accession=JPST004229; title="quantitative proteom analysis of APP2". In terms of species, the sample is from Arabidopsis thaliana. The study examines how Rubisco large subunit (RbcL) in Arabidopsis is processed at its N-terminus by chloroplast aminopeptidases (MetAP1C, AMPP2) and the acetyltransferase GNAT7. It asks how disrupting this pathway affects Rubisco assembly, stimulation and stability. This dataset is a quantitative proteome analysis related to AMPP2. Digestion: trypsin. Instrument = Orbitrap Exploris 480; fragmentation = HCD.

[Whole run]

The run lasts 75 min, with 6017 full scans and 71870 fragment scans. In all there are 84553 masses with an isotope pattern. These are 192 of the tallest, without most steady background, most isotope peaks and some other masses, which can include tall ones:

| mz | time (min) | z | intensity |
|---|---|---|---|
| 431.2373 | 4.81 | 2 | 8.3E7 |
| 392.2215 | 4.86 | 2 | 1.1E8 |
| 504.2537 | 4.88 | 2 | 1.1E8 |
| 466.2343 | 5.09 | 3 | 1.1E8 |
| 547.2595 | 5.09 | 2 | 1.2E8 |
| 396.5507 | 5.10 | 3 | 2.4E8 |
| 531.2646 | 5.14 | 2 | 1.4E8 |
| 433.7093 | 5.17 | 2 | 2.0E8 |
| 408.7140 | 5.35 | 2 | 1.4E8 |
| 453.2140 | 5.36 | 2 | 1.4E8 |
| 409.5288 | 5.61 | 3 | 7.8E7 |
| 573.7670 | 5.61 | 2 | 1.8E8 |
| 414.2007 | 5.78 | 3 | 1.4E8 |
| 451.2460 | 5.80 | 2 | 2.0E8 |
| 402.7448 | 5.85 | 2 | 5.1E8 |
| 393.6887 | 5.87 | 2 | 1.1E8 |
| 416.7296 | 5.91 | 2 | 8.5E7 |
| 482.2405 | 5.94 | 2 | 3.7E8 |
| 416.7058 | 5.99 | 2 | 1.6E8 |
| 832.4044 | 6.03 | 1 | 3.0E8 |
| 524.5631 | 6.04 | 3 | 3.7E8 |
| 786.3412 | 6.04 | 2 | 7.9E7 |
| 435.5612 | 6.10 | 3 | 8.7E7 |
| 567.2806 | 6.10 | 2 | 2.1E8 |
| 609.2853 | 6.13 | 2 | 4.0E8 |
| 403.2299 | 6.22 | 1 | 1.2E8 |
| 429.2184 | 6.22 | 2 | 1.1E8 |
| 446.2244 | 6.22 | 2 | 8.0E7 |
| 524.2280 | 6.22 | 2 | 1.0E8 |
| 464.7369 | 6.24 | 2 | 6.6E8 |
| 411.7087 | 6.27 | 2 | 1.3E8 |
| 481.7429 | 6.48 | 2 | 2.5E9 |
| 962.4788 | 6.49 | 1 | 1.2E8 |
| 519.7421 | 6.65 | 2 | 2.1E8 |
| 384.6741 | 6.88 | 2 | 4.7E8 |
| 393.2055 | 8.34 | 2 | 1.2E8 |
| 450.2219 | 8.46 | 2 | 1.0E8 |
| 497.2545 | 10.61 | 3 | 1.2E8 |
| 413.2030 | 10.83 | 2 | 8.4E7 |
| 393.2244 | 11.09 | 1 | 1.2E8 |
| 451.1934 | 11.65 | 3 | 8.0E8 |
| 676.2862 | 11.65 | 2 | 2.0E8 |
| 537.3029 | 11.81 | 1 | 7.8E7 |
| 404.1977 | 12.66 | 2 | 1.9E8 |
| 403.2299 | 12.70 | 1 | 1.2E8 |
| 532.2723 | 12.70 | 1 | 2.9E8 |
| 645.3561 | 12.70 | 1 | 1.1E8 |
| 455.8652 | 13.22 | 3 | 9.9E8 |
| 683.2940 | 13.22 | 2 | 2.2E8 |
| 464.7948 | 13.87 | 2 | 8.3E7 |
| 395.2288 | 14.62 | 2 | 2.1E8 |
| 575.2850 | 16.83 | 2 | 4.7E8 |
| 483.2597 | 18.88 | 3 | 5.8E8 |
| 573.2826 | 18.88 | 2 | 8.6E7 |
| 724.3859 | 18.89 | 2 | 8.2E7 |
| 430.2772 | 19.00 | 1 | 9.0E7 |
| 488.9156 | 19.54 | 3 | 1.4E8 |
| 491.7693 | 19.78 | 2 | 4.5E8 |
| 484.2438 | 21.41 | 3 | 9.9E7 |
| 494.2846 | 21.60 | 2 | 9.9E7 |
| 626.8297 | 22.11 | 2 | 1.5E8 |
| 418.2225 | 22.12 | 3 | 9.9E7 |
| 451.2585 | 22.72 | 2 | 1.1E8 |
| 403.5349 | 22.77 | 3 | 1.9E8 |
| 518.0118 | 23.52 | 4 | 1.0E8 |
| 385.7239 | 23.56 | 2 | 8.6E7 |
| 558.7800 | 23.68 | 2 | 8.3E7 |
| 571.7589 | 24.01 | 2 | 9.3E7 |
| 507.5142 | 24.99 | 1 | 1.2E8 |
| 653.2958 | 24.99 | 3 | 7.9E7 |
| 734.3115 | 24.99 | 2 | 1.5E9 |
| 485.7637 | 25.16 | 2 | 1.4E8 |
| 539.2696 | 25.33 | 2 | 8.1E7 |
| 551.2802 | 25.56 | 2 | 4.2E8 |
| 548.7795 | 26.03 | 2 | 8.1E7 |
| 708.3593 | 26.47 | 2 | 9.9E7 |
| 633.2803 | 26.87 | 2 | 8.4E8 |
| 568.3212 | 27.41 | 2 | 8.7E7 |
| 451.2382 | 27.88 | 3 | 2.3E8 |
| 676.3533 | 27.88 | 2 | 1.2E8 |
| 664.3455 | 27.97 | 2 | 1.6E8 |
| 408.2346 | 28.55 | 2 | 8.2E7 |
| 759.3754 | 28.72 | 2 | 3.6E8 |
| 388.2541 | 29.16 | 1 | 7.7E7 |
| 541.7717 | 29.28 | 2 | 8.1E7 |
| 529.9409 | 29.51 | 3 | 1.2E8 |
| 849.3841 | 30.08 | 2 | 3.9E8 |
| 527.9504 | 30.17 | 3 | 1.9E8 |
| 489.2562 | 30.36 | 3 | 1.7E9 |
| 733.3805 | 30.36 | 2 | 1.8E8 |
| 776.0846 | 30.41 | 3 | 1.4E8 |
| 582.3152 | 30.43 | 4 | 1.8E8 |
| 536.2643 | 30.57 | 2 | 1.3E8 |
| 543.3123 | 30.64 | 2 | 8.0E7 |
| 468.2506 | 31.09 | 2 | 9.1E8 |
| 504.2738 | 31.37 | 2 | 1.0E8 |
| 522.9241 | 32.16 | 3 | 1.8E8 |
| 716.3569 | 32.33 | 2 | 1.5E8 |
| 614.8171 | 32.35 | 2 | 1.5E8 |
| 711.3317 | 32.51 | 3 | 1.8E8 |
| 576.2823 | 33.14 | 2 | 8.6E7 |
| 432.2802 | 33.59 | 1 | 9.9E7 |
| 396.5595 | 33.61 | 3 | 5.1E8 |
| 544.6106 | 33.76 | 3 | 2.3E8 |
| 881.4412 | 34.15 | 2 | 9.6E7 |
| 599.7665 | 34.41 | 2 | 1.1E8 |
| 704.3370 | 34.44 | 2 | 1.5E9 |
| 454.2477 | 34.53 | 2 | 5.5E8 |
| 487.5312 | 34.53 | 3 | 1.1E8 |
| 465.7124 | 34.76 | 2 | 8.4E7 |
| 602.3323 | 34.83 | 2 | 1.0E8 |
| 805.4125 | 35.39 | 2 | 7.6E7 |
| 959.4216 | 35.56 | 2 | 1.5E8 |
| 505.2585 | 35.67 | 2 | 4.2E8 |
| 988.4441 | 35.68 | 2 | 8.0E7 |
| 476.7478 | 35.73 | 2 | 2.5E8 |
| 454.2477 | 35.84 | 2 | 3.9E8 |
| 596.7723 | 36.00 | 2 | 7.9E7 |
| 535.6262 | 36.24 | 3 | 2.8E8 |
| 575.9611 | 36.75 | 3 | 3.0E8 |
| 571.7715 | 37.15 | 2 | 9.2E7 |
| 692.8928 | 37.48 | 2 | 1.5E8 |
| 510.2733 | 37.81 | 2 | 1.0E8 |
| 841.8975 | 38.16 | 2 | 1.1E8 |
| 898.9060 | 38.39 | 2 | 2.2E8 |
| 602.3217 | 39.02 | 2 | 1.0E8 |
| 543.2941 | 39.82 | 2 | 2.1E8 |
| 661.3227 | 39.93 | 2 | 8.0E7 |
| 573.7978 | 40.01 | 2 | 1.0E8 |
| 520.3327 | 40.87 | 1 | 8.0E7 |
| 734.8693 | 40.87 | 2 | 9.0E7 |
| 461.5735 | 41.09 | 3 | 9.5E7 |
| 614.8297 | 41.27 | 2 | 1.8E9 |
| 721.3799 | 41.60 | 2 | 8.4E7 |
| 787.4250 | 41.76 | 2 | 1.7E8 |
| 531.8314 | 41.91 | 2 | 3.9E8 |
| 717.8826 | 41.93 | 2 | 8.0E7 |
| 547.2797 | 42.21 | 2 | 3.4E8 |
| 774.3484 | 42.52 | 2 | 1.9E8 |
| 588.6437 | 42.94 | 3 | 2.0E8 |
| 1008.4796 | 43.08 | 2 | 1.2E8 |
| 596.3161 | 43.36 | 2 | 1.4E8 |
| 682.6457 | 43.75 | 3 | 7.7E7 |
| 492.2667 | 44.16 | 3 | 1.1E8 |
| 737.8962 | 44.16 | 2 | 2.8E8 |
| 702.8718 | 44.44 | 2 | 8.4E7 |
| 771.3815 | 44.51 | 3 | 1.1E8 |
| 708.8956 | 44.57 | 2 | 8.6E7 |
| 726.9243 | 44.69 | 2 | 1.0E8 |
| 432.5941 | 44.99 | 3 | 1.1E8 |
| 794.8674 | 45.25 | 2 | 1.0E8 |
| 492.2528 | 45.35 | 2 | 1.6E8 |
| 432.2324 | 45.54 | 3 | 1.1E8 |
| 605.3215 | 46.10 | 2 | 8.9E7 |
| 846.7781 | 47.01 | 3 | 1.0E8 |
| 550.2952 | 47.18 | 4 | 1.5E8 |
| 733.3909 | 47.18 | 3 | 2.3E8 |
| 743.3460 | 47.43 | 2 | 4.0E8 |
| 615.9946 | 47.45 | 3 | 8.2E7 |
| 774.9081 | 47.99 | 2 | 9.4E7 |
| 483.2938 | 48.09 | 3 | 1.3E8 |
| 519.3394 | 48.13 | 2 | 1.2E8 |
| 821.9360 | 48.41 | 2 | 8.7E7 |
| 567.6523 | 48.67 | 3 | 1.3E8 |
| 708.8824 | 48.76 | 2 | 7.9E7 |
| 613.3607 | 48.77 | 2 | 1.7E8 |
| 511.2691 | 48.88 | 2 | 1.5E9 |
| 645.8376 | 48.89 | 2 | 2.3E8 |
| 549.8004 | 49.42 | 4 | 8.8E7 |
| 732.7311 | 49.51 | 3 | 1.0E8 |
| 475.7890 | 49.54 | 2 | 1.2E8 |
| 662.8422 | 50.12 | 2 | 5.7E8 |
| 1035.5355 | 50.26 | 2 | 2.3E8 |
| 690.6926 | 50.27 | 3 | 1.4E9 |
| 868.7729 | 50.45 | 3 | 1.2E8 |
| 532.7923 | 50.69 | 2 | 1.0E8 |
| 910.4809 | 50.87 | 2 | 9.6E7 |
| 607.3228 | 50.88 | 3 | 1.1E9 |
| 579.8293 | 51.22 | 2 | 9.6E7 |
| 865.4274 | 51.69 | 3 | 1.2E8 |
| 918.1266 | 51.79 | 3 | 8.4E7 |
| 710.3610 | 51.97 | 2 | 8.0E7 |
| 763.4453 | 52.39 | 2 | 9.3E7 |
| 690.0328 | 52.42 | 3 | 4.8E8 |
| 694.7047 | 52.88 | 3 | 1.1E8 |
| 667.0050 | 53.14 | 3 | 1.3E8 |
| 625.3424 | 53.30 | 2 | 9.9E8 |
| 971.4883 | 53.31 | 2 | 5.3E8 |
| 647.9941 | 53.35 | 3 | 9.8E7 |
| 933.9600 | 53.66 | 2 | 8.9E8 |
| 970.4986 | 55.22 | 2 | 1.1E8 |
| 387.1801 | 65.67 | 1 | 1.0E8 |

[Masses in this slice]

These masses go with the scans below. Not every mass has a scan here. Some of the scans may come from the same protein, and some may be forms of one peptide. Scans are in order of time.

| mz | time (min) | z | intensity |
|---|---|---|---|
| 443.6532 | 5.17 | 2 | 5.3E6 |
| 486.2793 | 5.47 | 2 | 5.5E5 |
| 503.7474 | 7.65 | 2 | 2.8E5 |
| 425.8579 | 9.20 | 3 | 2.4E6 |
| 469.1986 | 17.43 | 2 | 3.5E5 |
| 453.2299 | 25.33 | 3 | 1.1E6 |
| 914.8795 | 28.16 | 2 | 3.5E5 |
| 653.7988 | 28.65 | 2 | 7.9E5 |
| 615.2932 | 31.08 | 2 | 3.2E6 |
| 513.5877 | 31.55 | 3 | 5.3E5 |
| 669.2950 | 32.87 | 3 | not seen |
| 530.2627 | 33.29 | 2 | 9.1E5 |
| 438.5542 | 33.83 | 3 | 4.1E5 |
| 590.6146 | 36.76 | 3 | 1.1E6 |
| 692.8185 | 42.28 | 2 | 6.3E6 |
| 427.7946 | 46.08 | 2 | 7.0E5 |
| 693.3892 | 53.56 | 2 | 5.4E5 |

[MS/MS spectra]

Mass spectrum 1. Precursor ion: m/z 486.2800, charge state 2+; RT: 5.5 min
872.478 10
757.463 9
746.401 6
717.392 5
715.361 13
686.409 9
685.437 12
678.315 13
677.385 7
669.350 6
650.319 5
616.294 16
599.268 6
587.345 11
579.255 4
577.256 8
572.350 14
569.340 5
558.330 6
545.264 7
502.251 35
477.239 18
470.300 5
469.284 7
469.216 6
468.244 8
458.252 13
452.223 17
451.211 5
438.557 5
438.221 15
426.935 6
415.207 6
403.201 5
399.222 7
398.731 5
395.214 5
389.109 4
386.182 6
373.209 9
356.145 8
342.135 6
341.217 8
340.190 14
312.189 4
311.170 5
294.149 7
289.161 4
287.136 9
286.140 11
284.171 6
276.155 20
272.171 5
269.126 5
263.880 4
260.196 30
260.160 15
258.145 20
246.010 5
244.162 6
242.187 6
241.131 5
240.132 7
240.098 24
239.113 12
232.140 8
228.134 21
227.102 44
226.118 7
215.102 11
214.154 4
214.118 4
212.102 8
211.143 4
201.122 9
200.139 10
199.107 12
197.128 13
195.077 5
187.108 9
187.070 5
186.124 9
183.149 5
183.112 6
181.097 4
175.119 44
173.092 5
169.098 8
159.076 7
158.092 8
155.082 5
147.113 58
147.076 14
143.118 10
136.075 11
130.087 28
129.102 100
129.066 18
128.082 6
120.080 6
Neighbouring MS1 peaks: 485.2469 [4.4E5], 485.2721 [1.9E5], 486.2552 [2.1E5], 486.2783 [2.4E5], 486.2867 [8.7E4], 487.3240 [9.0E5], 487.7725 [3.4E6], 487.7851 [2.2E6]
Leading candidate: VDAVTPNKK [strong, 95%]
Assigned peaks: y1 147.11; y5 587.35; y6 686.41; y7 757.46; y8 872.48; b2 215.10; b3 286.14; y1-H2O 129.10; y1-NH3 130.09; y4-NH3 469.28; y5-H2O 569.34; b5-H2O 468.24; a2 187.11; a3 258.15

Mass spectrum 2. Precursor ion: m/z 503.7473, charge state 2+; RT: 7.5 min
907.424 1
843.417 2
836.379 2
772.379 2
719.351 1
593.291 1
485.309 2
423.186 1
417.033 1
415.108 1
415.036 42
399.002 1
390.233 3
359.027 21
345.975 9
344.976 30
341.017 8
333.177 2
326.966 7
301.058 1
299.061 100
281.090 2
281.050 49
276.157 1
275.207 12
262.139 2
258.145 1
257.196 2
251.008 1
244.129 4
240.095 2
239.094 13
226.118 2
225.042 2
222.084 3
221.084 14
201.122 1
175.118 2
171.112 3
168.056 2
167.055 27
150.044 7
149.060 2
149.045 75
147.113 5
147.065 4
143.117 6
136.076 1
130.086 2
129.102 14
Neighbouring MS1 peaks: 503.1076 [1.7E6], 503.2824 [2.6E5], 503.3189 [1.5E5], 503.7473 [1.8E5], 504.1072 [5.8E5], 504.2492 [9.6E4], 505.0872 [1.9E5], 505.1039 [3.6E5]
Leading candidate: VAGGEAVM(ox)EK [strong, 90%]
Assigned peaks: y1 147.11; y2 276.16; y3 423.19; y5 593.29; y8 836.38; y9 907.42; b2 171.11; y1-H2O 129.10; y1-NH3 130.09; y2-H2O 258.15; y8-CH4SO 772.38; y9-CH4SO 843.42; a2 143.12

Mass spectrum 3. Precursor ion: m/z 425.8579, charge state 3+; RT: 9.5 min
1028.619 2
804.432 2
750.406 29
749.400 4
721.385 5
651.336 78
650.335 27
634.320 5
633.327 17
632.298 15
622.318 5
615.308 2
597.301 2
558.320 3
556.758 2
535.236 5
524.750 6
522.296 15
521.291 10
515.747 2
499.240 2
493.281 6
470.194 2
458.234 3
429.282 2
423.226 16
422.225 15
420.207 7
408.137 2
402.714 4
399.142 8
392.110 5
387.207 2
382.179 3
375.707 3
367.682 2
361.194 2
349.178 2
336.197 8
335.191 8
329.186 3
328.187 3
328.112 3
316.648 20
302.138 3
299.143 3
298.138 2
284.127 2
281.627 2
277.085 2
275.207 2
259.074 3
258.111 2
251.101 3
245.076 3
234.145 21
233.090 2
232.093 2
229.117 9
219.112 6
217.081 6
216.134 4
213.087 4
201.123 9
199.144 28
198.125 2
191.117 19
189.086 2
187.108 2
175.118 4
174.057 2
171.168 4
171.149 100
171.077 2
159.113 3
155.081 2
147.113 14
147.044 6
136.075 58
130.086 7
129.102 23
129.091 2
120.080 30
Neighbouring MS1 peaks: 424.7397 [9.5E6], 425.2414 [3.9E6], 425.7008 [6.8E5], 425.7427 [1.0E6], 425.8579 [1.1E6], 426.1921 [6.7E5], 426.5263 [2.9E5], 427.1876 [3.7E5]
Leading candidate: YDEM(ox)VEAM(ox)KK [strong, 90%]
Assigned peaks: y1 147.11; y2 275.21; y4 493.28; y5 622.32; y6 721.39; y6 2+ 361.19; y8 2+ 499.24; y9 2+ 556.76; b3 408.14; y1-H2O 129.10; y1-NH3 130.09; y4-CH4SO 429.28; y5-CH4SO 558.32; y7-CH4SO 804.43; y9-CH4SO 2+ 524.75; a2 251.10; imm(Y) 136.08
Another precursor seems to contribute: VVEVSTSK (2+, m/z 424.74): b2 199.14; y2 234.15; b3 328.19; y3 335.19; y4 422.23; y5 521.29; y6 650.34; y7 749.40

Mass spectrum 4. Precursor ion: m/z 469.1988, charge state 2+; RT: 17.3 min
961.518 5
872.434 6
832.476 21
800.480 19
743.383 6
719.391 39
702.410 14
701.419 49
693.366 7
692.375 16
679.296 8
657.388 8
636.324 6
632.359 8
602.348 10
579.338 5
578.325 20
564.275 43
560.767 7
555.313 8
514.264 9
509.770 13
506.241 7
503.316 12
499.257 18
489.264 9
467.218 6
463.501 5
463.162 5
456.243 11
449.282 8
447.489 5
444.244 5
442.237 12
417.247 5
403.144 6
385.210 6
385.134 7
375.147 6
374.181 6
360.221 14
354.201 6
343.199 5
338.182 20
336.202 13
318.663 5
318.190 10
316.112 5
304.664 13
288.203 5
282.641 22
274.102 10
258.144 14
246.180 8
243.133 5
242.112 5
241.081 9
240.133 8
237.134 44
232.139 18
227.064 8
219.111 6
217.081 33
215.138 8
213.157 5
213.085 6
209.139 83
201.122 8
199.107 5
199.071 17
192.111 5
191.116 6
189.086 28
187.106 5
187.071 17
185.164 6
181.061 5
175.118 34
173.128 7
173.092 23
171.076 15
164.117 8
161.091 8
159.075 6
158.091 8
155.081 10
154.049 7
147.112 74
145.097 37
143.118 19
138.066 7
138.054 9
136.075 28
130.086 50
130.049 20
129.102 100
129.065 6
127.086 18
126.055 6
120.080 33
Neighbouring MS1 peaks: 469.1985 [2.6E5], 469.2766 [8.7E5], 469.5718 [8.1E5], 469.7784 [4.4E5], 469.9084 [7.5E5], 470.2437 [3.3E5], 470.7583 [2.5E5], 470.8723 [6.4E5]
Leading candidate: (ac)-SEDPEYR [strong, 90%]
Assigned peaks: y1 175.12; y2 338.18; y3 467.22; y4 564.28; y4 2+ 282.64; y5 679.30; b1 130.05; y1-NH3 158.09; b2-H2O 241.08; imm(Y) 136.08
Another precursor seems to contribute: HVVLENVK (2+, m/z 469.28): y1 147.11; b2 237.13; y2 246.18; b3 336.20; y3 360.22; b4 449.28; y4 489.26; b5 578.33; y5 602.35; y6 701.42; y7 800.48

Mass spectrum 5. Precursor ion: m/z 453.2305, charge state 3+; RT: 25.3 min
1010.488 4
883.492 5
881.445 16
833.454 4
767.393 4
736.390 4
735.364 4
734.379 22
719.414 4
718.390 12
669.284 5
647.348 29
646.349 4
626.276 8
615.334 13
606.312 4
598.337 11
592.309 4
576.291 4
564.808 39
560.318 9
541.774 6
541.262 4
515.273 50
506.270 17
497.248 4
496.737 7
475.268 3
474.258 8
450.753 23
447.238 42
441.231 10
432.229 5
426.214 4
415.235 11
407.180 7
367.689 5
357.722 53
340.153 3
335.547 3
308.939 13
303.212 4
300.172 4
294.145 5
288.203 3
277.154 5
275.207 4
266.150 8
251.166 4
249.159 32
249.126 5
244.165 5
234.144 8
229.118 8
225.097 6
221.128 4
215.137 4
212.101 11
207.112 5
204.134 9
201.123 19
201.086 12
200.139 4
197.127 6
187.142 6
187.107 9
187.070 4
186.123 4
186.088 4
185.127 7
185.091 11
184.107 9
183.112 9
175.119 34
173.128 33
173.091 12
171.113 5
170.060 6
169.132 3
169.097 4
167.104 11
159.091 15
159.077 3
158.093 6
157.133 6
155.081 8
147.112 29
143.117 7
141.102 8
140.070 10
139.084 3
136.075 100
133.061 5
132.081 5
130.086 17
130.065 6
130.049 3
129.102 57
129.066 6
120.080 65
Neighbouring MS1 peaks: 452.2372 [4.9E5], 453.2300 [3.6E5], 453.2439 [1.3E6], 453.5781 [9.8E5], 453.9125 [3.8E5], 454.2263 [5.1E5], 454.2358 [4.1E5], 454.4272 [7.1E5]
Leading candidate: YLAEFSSGAERK [very strong, 99%]
Assigned peaks: y1 147.11; y2 303.21; y5 560.32; y6 647.35; y7 734.38; y7 2+ 367.69; y8 881.45; y8 2+ 441.23; y9 1010.49; y10 2+ 541.26; b2 277.15; y1-H2O 129.10; y1-NH3 130.09; y3-NH3 415.24; y8-H2O 2+ 432.23; y9-H2O 2+ 496.74; a2 249.16; imm(F) 120.08; imm(Y) 136.08

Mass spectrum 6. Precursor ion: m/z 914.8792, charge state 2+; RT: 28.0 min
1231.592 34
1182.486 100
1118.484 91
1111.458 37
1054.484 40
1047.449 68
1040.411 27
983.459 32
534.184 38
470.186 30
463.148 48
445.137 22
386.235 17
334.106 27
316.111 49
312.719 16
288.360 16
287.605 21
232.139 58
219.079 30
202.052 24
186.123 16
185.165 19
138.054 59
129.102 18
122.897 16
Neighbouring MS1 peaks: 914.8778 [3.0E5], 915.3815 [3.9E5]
Leading candidate: AM(ox)DEAIAAM(diox)NGMDLDGR [weak, 55%]; alternatively AM(ox)DEAIAAMNGM(diox)DLDGR [very weak, 30%]
These differ only in where the modification sits.
Assigned peaks, taking the likeliest candidate: y2 232.14; y9 1040.41; y11 1182.49; b2 219.08; b3 334.11; b4 463.15; b5 534.18; b4-H2O 445.14; b5-CH4SO 470.19; int(DEA) 316.11

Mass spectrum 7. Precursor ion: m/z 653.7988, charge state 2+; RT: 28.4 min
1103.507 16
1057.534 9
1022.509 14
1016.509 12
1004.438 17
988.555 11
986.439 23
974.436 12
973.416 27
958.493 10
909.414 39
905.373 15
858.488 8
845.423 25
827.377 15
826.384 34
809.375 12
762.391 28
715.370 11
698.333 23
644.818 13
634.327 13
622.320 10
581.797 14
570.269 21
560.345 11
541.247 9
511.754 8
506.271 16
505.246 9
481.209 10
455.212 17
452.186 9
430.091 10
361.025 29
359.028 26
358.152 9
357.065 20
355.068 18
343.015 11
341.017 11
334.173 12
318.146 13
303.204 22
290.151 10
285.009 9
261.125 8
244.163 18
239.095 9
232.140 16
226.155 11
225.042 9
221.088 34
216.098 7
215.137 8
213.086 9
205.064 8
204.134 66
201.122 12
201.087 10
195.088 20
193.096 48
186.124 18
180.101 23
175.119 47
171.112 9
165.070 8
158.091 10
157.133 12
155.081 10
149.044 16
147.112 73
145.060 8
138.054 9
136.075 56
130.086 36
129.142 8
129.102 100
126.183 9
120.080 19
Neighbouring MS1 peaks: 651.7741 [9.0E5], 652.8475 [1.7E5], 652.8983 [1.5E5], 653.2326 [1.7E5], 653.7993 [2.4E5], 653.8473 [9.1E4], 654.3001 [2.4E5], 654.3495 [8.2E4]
Leading candidate: GYIM(ox)QQTM(ox)FR [very strong, 99%]
Assigned peaks: y1 175.12; y4 570.27; y5 698.33; y6 826.38; y7 973.42; b2 221.09; b3 334.17; b4 481.21; y1-NH3 158.09; y4-CH4SO 506.27; y5-CH4SO 634.33; y6-CH4SO 762.39; y7-CH4SO 909.41; y8-CH4SO 1022.51; a2 193.10; imm(F) 120.08; imm(Y) 136.08

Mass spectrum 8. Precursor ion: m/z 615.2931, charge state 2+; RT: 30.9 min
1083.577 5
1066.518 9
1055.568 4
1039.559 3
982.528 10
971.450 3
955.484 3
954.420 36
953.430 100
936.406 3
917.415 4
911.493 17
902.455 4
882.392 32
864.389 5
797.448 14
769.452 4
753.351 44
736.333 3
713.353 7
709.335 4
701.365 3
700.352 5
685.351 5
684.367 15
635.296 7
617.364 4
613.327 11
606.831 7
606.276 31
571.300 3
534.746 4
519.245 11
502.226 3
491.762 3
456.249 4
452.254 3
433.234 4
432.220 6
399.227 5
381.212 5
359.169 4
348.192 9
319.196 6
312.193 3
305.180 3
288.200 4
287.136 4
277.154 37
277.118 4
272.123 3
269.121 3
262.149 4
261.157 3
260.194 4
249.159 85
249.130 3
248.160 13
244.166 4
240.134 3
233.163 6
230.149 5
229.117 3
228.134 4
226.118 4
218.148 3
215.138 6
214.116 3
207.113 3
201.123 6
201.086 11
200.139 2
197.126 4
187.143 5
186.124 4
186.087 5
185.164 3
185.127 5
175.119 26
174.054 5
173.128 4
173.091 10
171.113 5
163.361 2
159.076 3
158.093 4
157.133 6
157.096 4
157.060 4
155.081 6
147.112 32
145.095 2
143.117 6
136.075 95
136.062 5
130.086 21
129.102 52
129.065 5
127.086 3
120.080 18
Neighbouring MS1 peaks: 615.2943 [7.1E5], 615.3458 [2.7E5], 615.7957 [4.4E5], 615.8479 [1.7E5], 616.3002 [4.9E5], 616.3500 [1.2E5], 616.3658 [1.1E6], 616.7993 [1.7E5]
Compared with scan 5, this peptide measures about 128.10 Da lighter. Shared peaks include scan 5's b2. Shifted by that mass: that scan's y2 to 175.12 (y1 here), y5 to 432.22 (y4 here), y6 to 519.25 (y5 here), y7 to 606.28 (y6 here), y8 to 753.35 (y7 here).
Leading candidate: YLAEFSSGAER [very strong, 99%]
Assigned peaks: y1 175.12; y4 432.22; y5 519.25; y6 606.28; y7 753.35; y8 882.39; y9 953.43; y10 1066.52; b2 277.15; b3 348.19; y1-NH3 158.09; y2-NH3 287.14; y5-NH3 502.23; y8-H2O 864.39; y9-NH3 936.41; a2 249.16; int(GA) 129.07; int(LA-CO) 157.13; int(AE-CO) 173.09; int(LA) 185.13; int(AE) 201.09; int(EF) 277.12; imm(F) 120.08; imm(Y) 136.08

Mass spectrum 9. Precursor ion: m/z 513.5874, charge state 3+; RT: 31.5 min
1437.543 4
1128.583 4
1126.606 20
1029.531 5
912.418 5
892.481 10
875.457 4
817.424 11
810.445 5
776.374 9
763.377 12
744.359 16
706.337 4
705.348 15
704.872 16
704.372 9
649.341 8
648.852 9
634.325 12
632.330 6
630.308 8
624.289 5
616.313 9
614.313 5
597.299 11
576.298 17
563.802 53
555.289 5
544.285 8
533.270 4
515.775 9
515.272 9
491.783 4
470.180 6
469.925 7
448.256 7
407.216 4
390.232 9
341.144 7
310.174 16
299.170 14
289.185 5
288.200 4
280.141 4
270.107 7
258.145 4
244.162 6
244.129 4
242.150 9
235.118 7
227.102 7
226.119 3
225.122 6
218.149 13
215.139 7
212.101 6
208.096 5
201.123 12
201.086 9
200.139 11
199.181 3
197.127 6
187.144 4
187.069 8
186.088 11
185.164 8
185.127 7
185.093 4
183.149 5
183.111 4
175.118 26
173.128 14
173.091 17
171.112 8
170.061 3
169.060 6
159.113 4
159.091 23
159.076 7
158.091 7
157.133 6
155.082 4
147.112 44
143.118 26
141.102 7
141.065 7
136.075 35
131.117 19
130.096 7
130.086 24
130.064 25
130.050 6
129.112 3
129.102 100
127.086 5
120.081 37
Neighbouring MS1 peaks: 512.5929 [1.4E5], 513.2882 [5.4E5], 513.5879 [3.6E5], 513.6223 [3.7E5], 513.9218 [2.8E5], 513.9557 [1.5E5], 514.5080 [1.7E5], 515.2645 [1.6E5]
Leading candidate: KTAFWEAEGETAKA [very strong, 99%]
Assigned peaks: y2 218.15; y3 289.19; y4 390.23; y6 576.30; y7 705.35; y8 776.37; b4 448.26; b5 634.33; b6 763.38; y2-H2O 200.14; y2-NH3 201.12; y6-NH3 2+ 280.14; b5-H2O 616.31; imm(F) 120.08; imm(W) 159.09

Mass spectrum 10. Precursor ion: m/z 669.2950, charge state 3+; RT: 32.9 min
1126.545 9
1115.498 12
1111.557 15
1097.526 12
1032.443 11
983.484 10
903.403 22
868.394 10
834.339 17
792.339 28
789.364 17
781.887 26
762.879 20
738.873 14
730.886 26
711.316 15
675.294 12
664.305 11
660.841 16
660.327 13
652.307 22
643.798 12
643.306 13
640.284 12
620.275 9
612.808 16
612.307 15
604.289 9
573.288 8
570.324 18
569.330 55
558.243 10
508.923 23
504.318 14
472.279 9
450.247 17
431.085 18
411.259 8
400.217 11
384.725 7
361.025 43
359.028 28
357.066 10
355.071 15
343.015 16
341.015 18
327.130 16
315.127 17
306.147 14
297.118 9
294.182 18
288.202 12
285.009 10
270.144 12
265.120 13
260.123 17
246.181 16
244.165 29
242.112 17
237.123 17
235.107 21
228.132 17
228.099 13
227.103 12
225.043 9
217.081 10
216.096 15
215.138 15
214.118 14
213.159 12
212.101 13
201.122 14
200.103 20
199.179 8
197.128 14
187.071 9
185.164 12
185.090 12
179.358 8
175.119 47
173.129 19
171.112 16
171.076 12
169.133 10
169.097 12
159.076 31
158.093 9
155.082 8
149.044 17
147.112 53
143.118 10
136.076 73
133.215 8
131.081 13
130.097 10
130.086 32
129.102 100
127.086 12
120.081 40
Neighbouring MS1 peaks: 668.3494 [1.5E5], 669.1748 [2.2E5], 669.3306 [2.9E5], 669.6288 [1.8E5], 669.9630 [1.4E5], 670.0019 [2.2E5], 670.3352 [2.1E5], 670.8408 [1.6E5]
Leading candidate: TGTYYAAVM(ox)ENHSDFAGR [very strong, 99%]
Assigned peaks: y1 175.12; y4 450.25; y6 652.31; y7 789.36; y8 903.40; y9 1032.44; y12 2+ 675.29; y14 2+ 792.34; b2 159.08; b3 260.12; y1-NH3 158.09; b3-H2O 242.11; a2 131.08; imm(F) 120.08; imm(Y) 136.08

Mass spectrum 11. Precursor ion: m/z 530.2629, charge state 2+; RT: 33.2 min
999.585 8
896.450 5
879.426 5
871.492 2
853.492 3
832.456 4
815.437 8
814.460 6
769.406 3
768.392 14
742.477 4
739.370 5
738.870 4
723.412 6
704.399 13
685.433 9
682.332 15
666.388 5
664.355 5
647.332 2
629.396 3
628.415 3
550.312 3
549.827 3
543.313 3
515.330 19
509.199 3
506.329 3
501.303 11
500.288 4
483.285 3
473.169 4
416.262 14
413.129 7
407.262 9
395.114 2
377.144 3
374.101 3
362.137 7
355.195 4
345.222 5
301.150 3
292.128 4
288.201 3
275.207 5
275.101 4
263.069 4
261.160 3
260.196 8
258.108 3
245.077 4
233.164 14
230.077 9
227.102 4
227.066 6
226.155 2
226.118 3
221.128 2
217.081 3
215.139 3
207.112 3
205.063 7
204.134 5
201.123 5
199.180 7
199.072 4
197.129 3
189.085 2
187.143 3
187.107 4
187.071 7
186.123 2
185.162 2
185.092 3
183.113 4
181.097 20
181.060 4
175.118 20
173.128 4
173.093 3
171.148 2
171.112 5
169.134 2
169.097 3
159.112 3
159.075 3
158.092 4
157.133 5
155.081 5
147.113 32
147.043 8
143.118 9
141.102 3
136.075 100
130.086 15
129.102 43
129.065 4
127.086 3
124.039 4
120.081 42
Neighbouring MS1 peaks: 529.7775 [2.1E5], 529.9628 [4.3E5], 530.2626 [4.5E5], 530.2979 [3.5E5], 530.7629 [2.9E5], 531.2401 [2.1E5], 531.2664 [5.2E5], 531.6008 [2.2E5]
Leading candidate: YQDM(ox)VFLK [very strong, 99%]
Assigned peaks: y1 147.11; y2 260.20; y3 407.26; y4 506.33; y6 768.39; y7 896.45; b2 292.13; y1-H2O 129.10; y1-NH3 130.09; y6-CH4SO 704.40; y7-CH4SO 832.46; y7-NH3 879.43; b2-NH3 275.10; int(DM(ox)V) 362.14; imm(F) 120.08; imm(Y) 136.08
Another precursor seems to contribute: EDEGLVAGIR (2+, m/z 529.78): y1 175.12; b2 245.08; y2 288.20; y3 345.22; y4 416.26; y5 515.33; y6 628.42; y7 685.43

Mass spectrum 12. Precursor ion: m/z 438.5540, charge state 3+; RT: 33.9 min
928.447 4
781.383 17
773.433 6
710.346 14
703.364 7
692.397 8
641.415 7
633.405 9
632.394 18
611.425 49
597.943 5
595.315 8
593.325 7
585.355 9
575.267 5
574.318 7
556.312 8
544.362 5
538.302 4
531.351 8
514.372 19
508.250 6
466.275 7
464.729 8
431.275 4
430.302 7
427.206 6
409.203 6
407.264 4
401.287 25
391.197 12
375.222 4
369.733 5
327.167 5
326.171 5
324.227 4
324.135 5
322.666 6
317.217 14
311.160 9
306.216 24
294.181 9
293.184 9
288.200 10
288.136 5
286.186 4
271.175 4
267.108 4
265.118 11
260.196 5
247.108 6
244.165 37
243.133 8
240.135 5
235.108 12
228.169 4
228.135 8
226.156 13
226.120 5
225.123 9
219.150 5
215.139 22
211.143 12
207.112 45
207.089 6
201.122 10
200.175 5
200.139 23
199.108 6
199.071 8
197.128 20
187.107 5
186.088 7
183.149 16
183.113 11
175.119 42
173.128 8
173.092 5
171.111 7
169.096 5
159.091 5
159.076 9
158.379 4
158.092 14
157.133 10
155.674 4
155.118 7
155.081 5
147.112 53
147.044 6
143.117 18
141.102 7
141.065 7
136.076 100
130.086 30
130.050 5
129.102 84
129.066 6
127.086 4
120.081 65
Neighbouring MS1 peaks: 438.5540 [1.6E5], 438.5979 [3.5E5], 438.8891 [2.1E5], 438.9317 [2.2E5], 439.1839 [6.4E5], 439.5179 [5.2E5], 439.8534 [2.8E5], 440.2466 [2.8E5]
Leading candidate: NLASFADEYRK [very strong, 99%]
Assigned peaks: y1 147.11; y3 466.28; y4 595.32; y5 710.35; y6 781.38; y6 2+ 391.20; y7 928.45; y7 2+ 464.73; y8 2+ 508.25; b2 228.14; y1-H2O 129.10; y1-NH3 130.09; y2-NH3 286.19; b10-H2O 2+ 575.27; a2 200.14; a3 271.18; imm(F) 120.08; imm(Y) 136.08
Another precursor seems to contribute: KVSATSEPLLLR (3+, m/z 438.60): y1 175.12; b2 228.17; y2 288.20; y3 401.29; y4 514.37; b6 574.32; y5 611.43; b7 703.36

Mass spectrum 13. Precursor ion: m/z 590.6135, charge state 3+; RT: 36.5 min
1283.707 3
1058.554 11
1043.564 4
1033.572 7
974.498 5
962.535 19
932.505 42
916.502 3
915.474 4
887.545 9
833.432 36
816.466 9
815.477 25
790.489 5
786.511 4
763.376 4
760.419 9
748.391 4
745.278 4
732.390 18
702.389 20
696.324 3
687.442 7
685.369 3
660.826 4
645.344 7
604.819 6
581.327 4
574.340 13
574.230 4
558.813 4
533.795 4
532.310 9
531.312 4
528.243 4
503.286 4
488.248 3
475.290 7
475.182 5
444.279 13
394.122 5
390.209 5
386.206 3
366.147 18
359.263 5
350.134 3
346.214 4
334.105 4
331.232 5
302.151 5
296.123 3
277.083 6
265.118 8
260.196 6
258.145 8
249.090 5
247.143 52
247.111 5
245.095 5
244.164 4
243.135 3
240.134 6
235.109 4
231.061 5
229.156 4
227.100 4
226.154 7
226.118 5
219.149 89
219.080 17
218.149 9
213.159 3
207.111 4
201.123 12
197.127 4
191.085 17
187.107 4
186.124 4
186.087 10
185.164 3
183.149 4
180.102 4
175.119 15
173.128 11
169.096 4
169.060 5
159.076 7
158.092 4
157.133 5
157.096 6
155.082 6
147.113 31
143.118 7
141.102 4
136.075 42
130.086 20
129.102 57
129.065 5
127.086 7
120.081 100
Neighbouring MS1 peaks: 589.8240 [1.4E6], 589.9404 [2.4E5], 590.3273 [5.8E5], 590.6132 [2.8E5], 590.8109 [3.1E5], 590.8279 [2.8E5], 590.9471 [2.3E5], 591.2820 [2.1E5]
Leading candidate: M(ox)EGVESFDVDIKEQK [very strong, 99%]
Assigned peaks: y1 147.11; y4 532.31; y6 760.42; y8 974.50; y10 2+ 604.82; b2 277.08; b3 334.11; y1-H2O 129.10; y1-NH3 130.09; y2-NH3 258.15; y3-H2O 386.21; y11-NH3 2+ 660.83; a2 249.09; imm(F) 120.08
Another precursor seems to contribute: FVVTSNGDVLK (2+, m/z 589.82): b2 247.14; y2 260.20; b3 346.21; y3 359.26; y5 531.31; y7 732.39; y8 833.43; y9 932.51

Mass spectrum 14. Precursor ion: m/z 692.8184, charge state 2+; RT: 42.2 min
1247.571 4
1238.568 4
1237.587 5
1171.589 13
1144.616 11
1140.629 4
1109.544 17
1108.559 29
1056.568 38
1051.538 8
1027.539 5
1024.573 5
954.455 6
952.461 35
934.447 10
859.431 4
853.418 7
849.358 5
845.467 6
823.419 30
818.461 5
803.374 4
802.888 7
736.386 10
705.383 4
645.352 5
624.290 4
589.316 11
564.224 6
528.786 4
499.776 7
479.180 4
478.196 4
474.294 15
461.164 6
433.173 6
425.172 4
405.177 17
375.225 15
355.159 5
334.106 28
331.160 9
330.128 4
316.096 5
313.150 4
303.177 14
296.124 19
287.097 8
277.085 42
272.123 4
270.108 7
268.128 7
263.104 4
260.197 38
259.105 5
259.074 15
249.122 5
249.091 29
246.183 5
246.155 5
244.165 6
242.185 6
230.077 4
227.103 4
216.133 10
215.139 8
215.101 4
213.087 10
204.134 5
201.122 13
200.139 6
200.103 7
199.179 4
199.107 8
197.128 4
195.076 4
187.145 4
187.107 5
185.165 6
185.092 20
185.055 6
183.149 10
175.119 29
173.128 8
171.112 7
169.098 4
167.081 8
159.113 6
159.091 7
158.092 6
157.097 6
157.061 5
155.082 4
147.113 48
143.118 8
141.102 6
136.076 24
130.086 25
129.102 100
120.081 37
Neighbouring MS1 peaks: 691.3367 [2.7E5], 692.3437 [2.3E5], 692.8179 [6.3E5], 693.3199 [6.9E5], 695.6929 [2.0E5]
Against scan 13, this peptide measures about 385.20 Da lighter. Shared peaks include scan 13's b2, b3 and y1. Moved by the same mass: that scan's y6 to 375.23 (y3 here), y8 to 589.32 (y5 here).
Leading candidate: M(ox)EGVESFDVDIK [very strong, 99%]
Assigned peaks: y1 147.11; y2 260.20; y3 375.23; y4 474.29; y5 589.32; y6 736.39; y7 823.42; y8 952.46; y9 1051.54; y10 1108.56; y11 1237.59; b2 277.09; b3 334.11; b4 433.17; y1-H2O 129.10; y1-NH3 130.09; y2-H2O 242.19; y8-H2O 934.45; b2-CH4SO 213.09; b2-H2O 259.07; b3-CH4SO 270.11; b3-H2O 316.10; a2 249.09; a4 405.18; int(DVD) 330.13; int(ESFD) 479.18; imm(F) 120.08

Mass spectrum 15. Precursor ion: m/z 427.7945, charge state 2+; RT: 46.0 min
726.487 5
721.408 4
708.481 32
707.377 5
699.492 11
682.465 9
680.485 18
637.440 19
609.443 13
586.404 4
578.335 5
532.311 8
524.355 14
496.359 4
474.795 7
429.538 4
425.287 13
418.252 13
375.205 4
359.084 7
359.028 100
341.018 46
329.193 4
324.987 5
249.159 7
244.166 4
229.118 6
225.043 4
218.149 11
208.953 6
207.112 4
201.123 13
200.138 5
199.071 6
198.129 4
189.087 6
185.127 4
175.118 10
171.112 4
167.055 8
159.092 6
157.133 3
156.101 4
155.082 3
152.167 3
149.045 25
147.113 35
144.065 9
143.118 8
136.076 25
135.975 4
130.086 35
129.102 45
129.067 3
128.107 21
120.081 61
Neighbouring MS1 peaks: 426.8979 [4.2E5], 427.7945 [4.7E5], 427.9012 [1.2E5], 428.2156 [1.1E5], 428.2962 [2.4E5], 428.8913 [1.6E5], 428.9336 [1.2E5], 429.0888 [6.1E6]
Leading candidate: KAKVPLAK [strong, 90%]
Assigned peaks: y1 147.11; y2 218.15; y7 726.49; b2 200.14; b5 524.36; b6 637.44; b7 708.48; y1-H2O 129.10; y1-NH3 130.09; y2-NH3 201.12; a5 496.36; a6 609.44; a7 680.49

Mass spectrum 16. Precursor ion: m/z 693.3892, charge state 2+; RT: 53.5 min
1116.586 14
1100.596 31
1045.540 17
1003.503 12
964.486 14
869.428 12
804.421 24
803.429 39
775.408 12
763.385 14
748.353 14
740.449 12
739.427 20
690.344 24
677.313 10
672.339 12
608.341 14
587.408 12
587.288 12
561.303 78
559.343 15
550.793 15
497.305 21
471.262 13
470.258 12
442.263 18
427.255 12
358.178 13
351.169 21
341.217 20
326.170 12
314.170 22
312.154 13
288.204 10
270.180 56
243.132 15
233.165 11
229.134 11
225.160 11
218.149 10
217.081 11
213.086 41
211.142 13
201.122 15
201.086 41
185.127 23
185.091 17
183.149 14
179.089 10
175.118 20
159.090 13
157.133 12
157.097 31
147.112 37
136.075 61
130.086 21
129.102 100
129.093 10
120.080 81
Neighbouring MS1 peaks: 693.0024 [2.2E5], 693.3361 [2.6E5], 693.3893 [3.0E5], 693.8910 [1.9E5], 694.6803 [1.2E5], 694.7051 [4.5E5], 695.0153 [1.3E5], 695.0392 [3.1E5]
Leading candidate: GVLAEILEPIM(ox)GK [very strong, 99%]
Assigned peaks: y1 147.11; y3 351.17; y5 561.30; y6 690.34; y7 803.43; y10 1116.59; b2 157.10; b3 270.18; b4 341.22; b5 470.26; y1-NH3 130.09; y5-CH4SO 497.31; y6-H2O 672.34; y7-CH4SO 739.43; a2 129.10; a5 442.26; int(LAE) 314.17; int(PIM(ox)) 358.18; int(LAEI) 427.26

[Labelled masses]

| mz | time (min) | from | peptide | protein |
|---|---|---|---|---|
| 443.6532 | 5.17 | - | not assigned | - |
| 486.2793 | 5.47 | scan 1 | VDAVTPNKK | DJ1E |
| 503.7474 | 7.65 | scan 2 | VAGGEAVM(ox)EK | DJ1E |
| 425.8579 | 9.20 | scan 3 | YDEM(ox)VEAM(ox)KK | GRF10 (or a close relative) |
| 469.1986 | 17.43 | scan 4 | (ac)-SEDPEYR | RZ1A |
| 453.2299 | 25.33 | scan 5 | YLAEFSSGAERK | GRF10 |
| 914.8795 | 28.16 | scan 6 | AM(ox)DEAIAAM(diox)NGMDLDGR (site uncertain) | RZ1A |
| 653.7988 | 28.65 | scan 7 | GYIM(ox)QQTM(ox)FR | At1g08110 |
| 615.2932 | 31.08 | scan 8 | YLAEFSSGAER | GRF10 |
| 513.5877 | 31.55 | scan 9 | KTAFWEAEGETAKA | ATX1 |
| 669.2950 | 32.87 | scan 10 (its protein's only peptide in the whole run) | TGTYYAAVM(ox)ENHSDFAGR | PRMT13 (rests on one peptide) |
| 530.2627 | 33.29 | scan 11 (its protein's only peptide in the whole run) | YQDM(ox)VFLK | At5g16400 (rests on one peptide) |
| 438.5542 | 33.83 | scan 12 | NLASFADEYRK | SEC8 |
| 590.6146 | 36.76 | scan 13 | M(ox)EGVESFDVDIKEQK | ATX1 |
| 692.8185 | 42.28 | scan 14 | M(ox)EGVESFDVDIK | ATX1 |
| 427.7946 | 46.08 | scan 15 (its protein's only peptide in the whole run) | KAKVPLAK | Uncharacterized protein (A0A5S9X5M1) (rests on one peptide) |
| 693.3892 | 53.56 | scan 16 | GVLAEILEPIM(ox)GK | CYP97B3 |

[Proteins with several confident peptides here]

- Scans 1 and 2: 2 peptides of DJ-1 protein homolog E (DJ1E, Q9ZV19). These scans cover residues 239-247 and 355-364 of its 398 residues.
- Scans 3, 5 and 8: 3 peptides of 14-3-3-like protein GF14 epsilon (GRF10, P48347). These scans cover residues 21-30 and 132-143 of its 254 residues. 1 of the peptides could also come from a close relative.
- Scans 4 and 6: 2 peptides of Glycine-rich RNA-binding protein RZ1A (RZ1A, Q9LIN3). These scans cover residues 2-8 and 60-76 of its 245 residues.
- Scans 9, 13 and 14: 3 peptides of Copper transport protein ATX1 (ATX1, Q94BT9). These scans cover residues 27-41 and 63-76 of its 76 residues.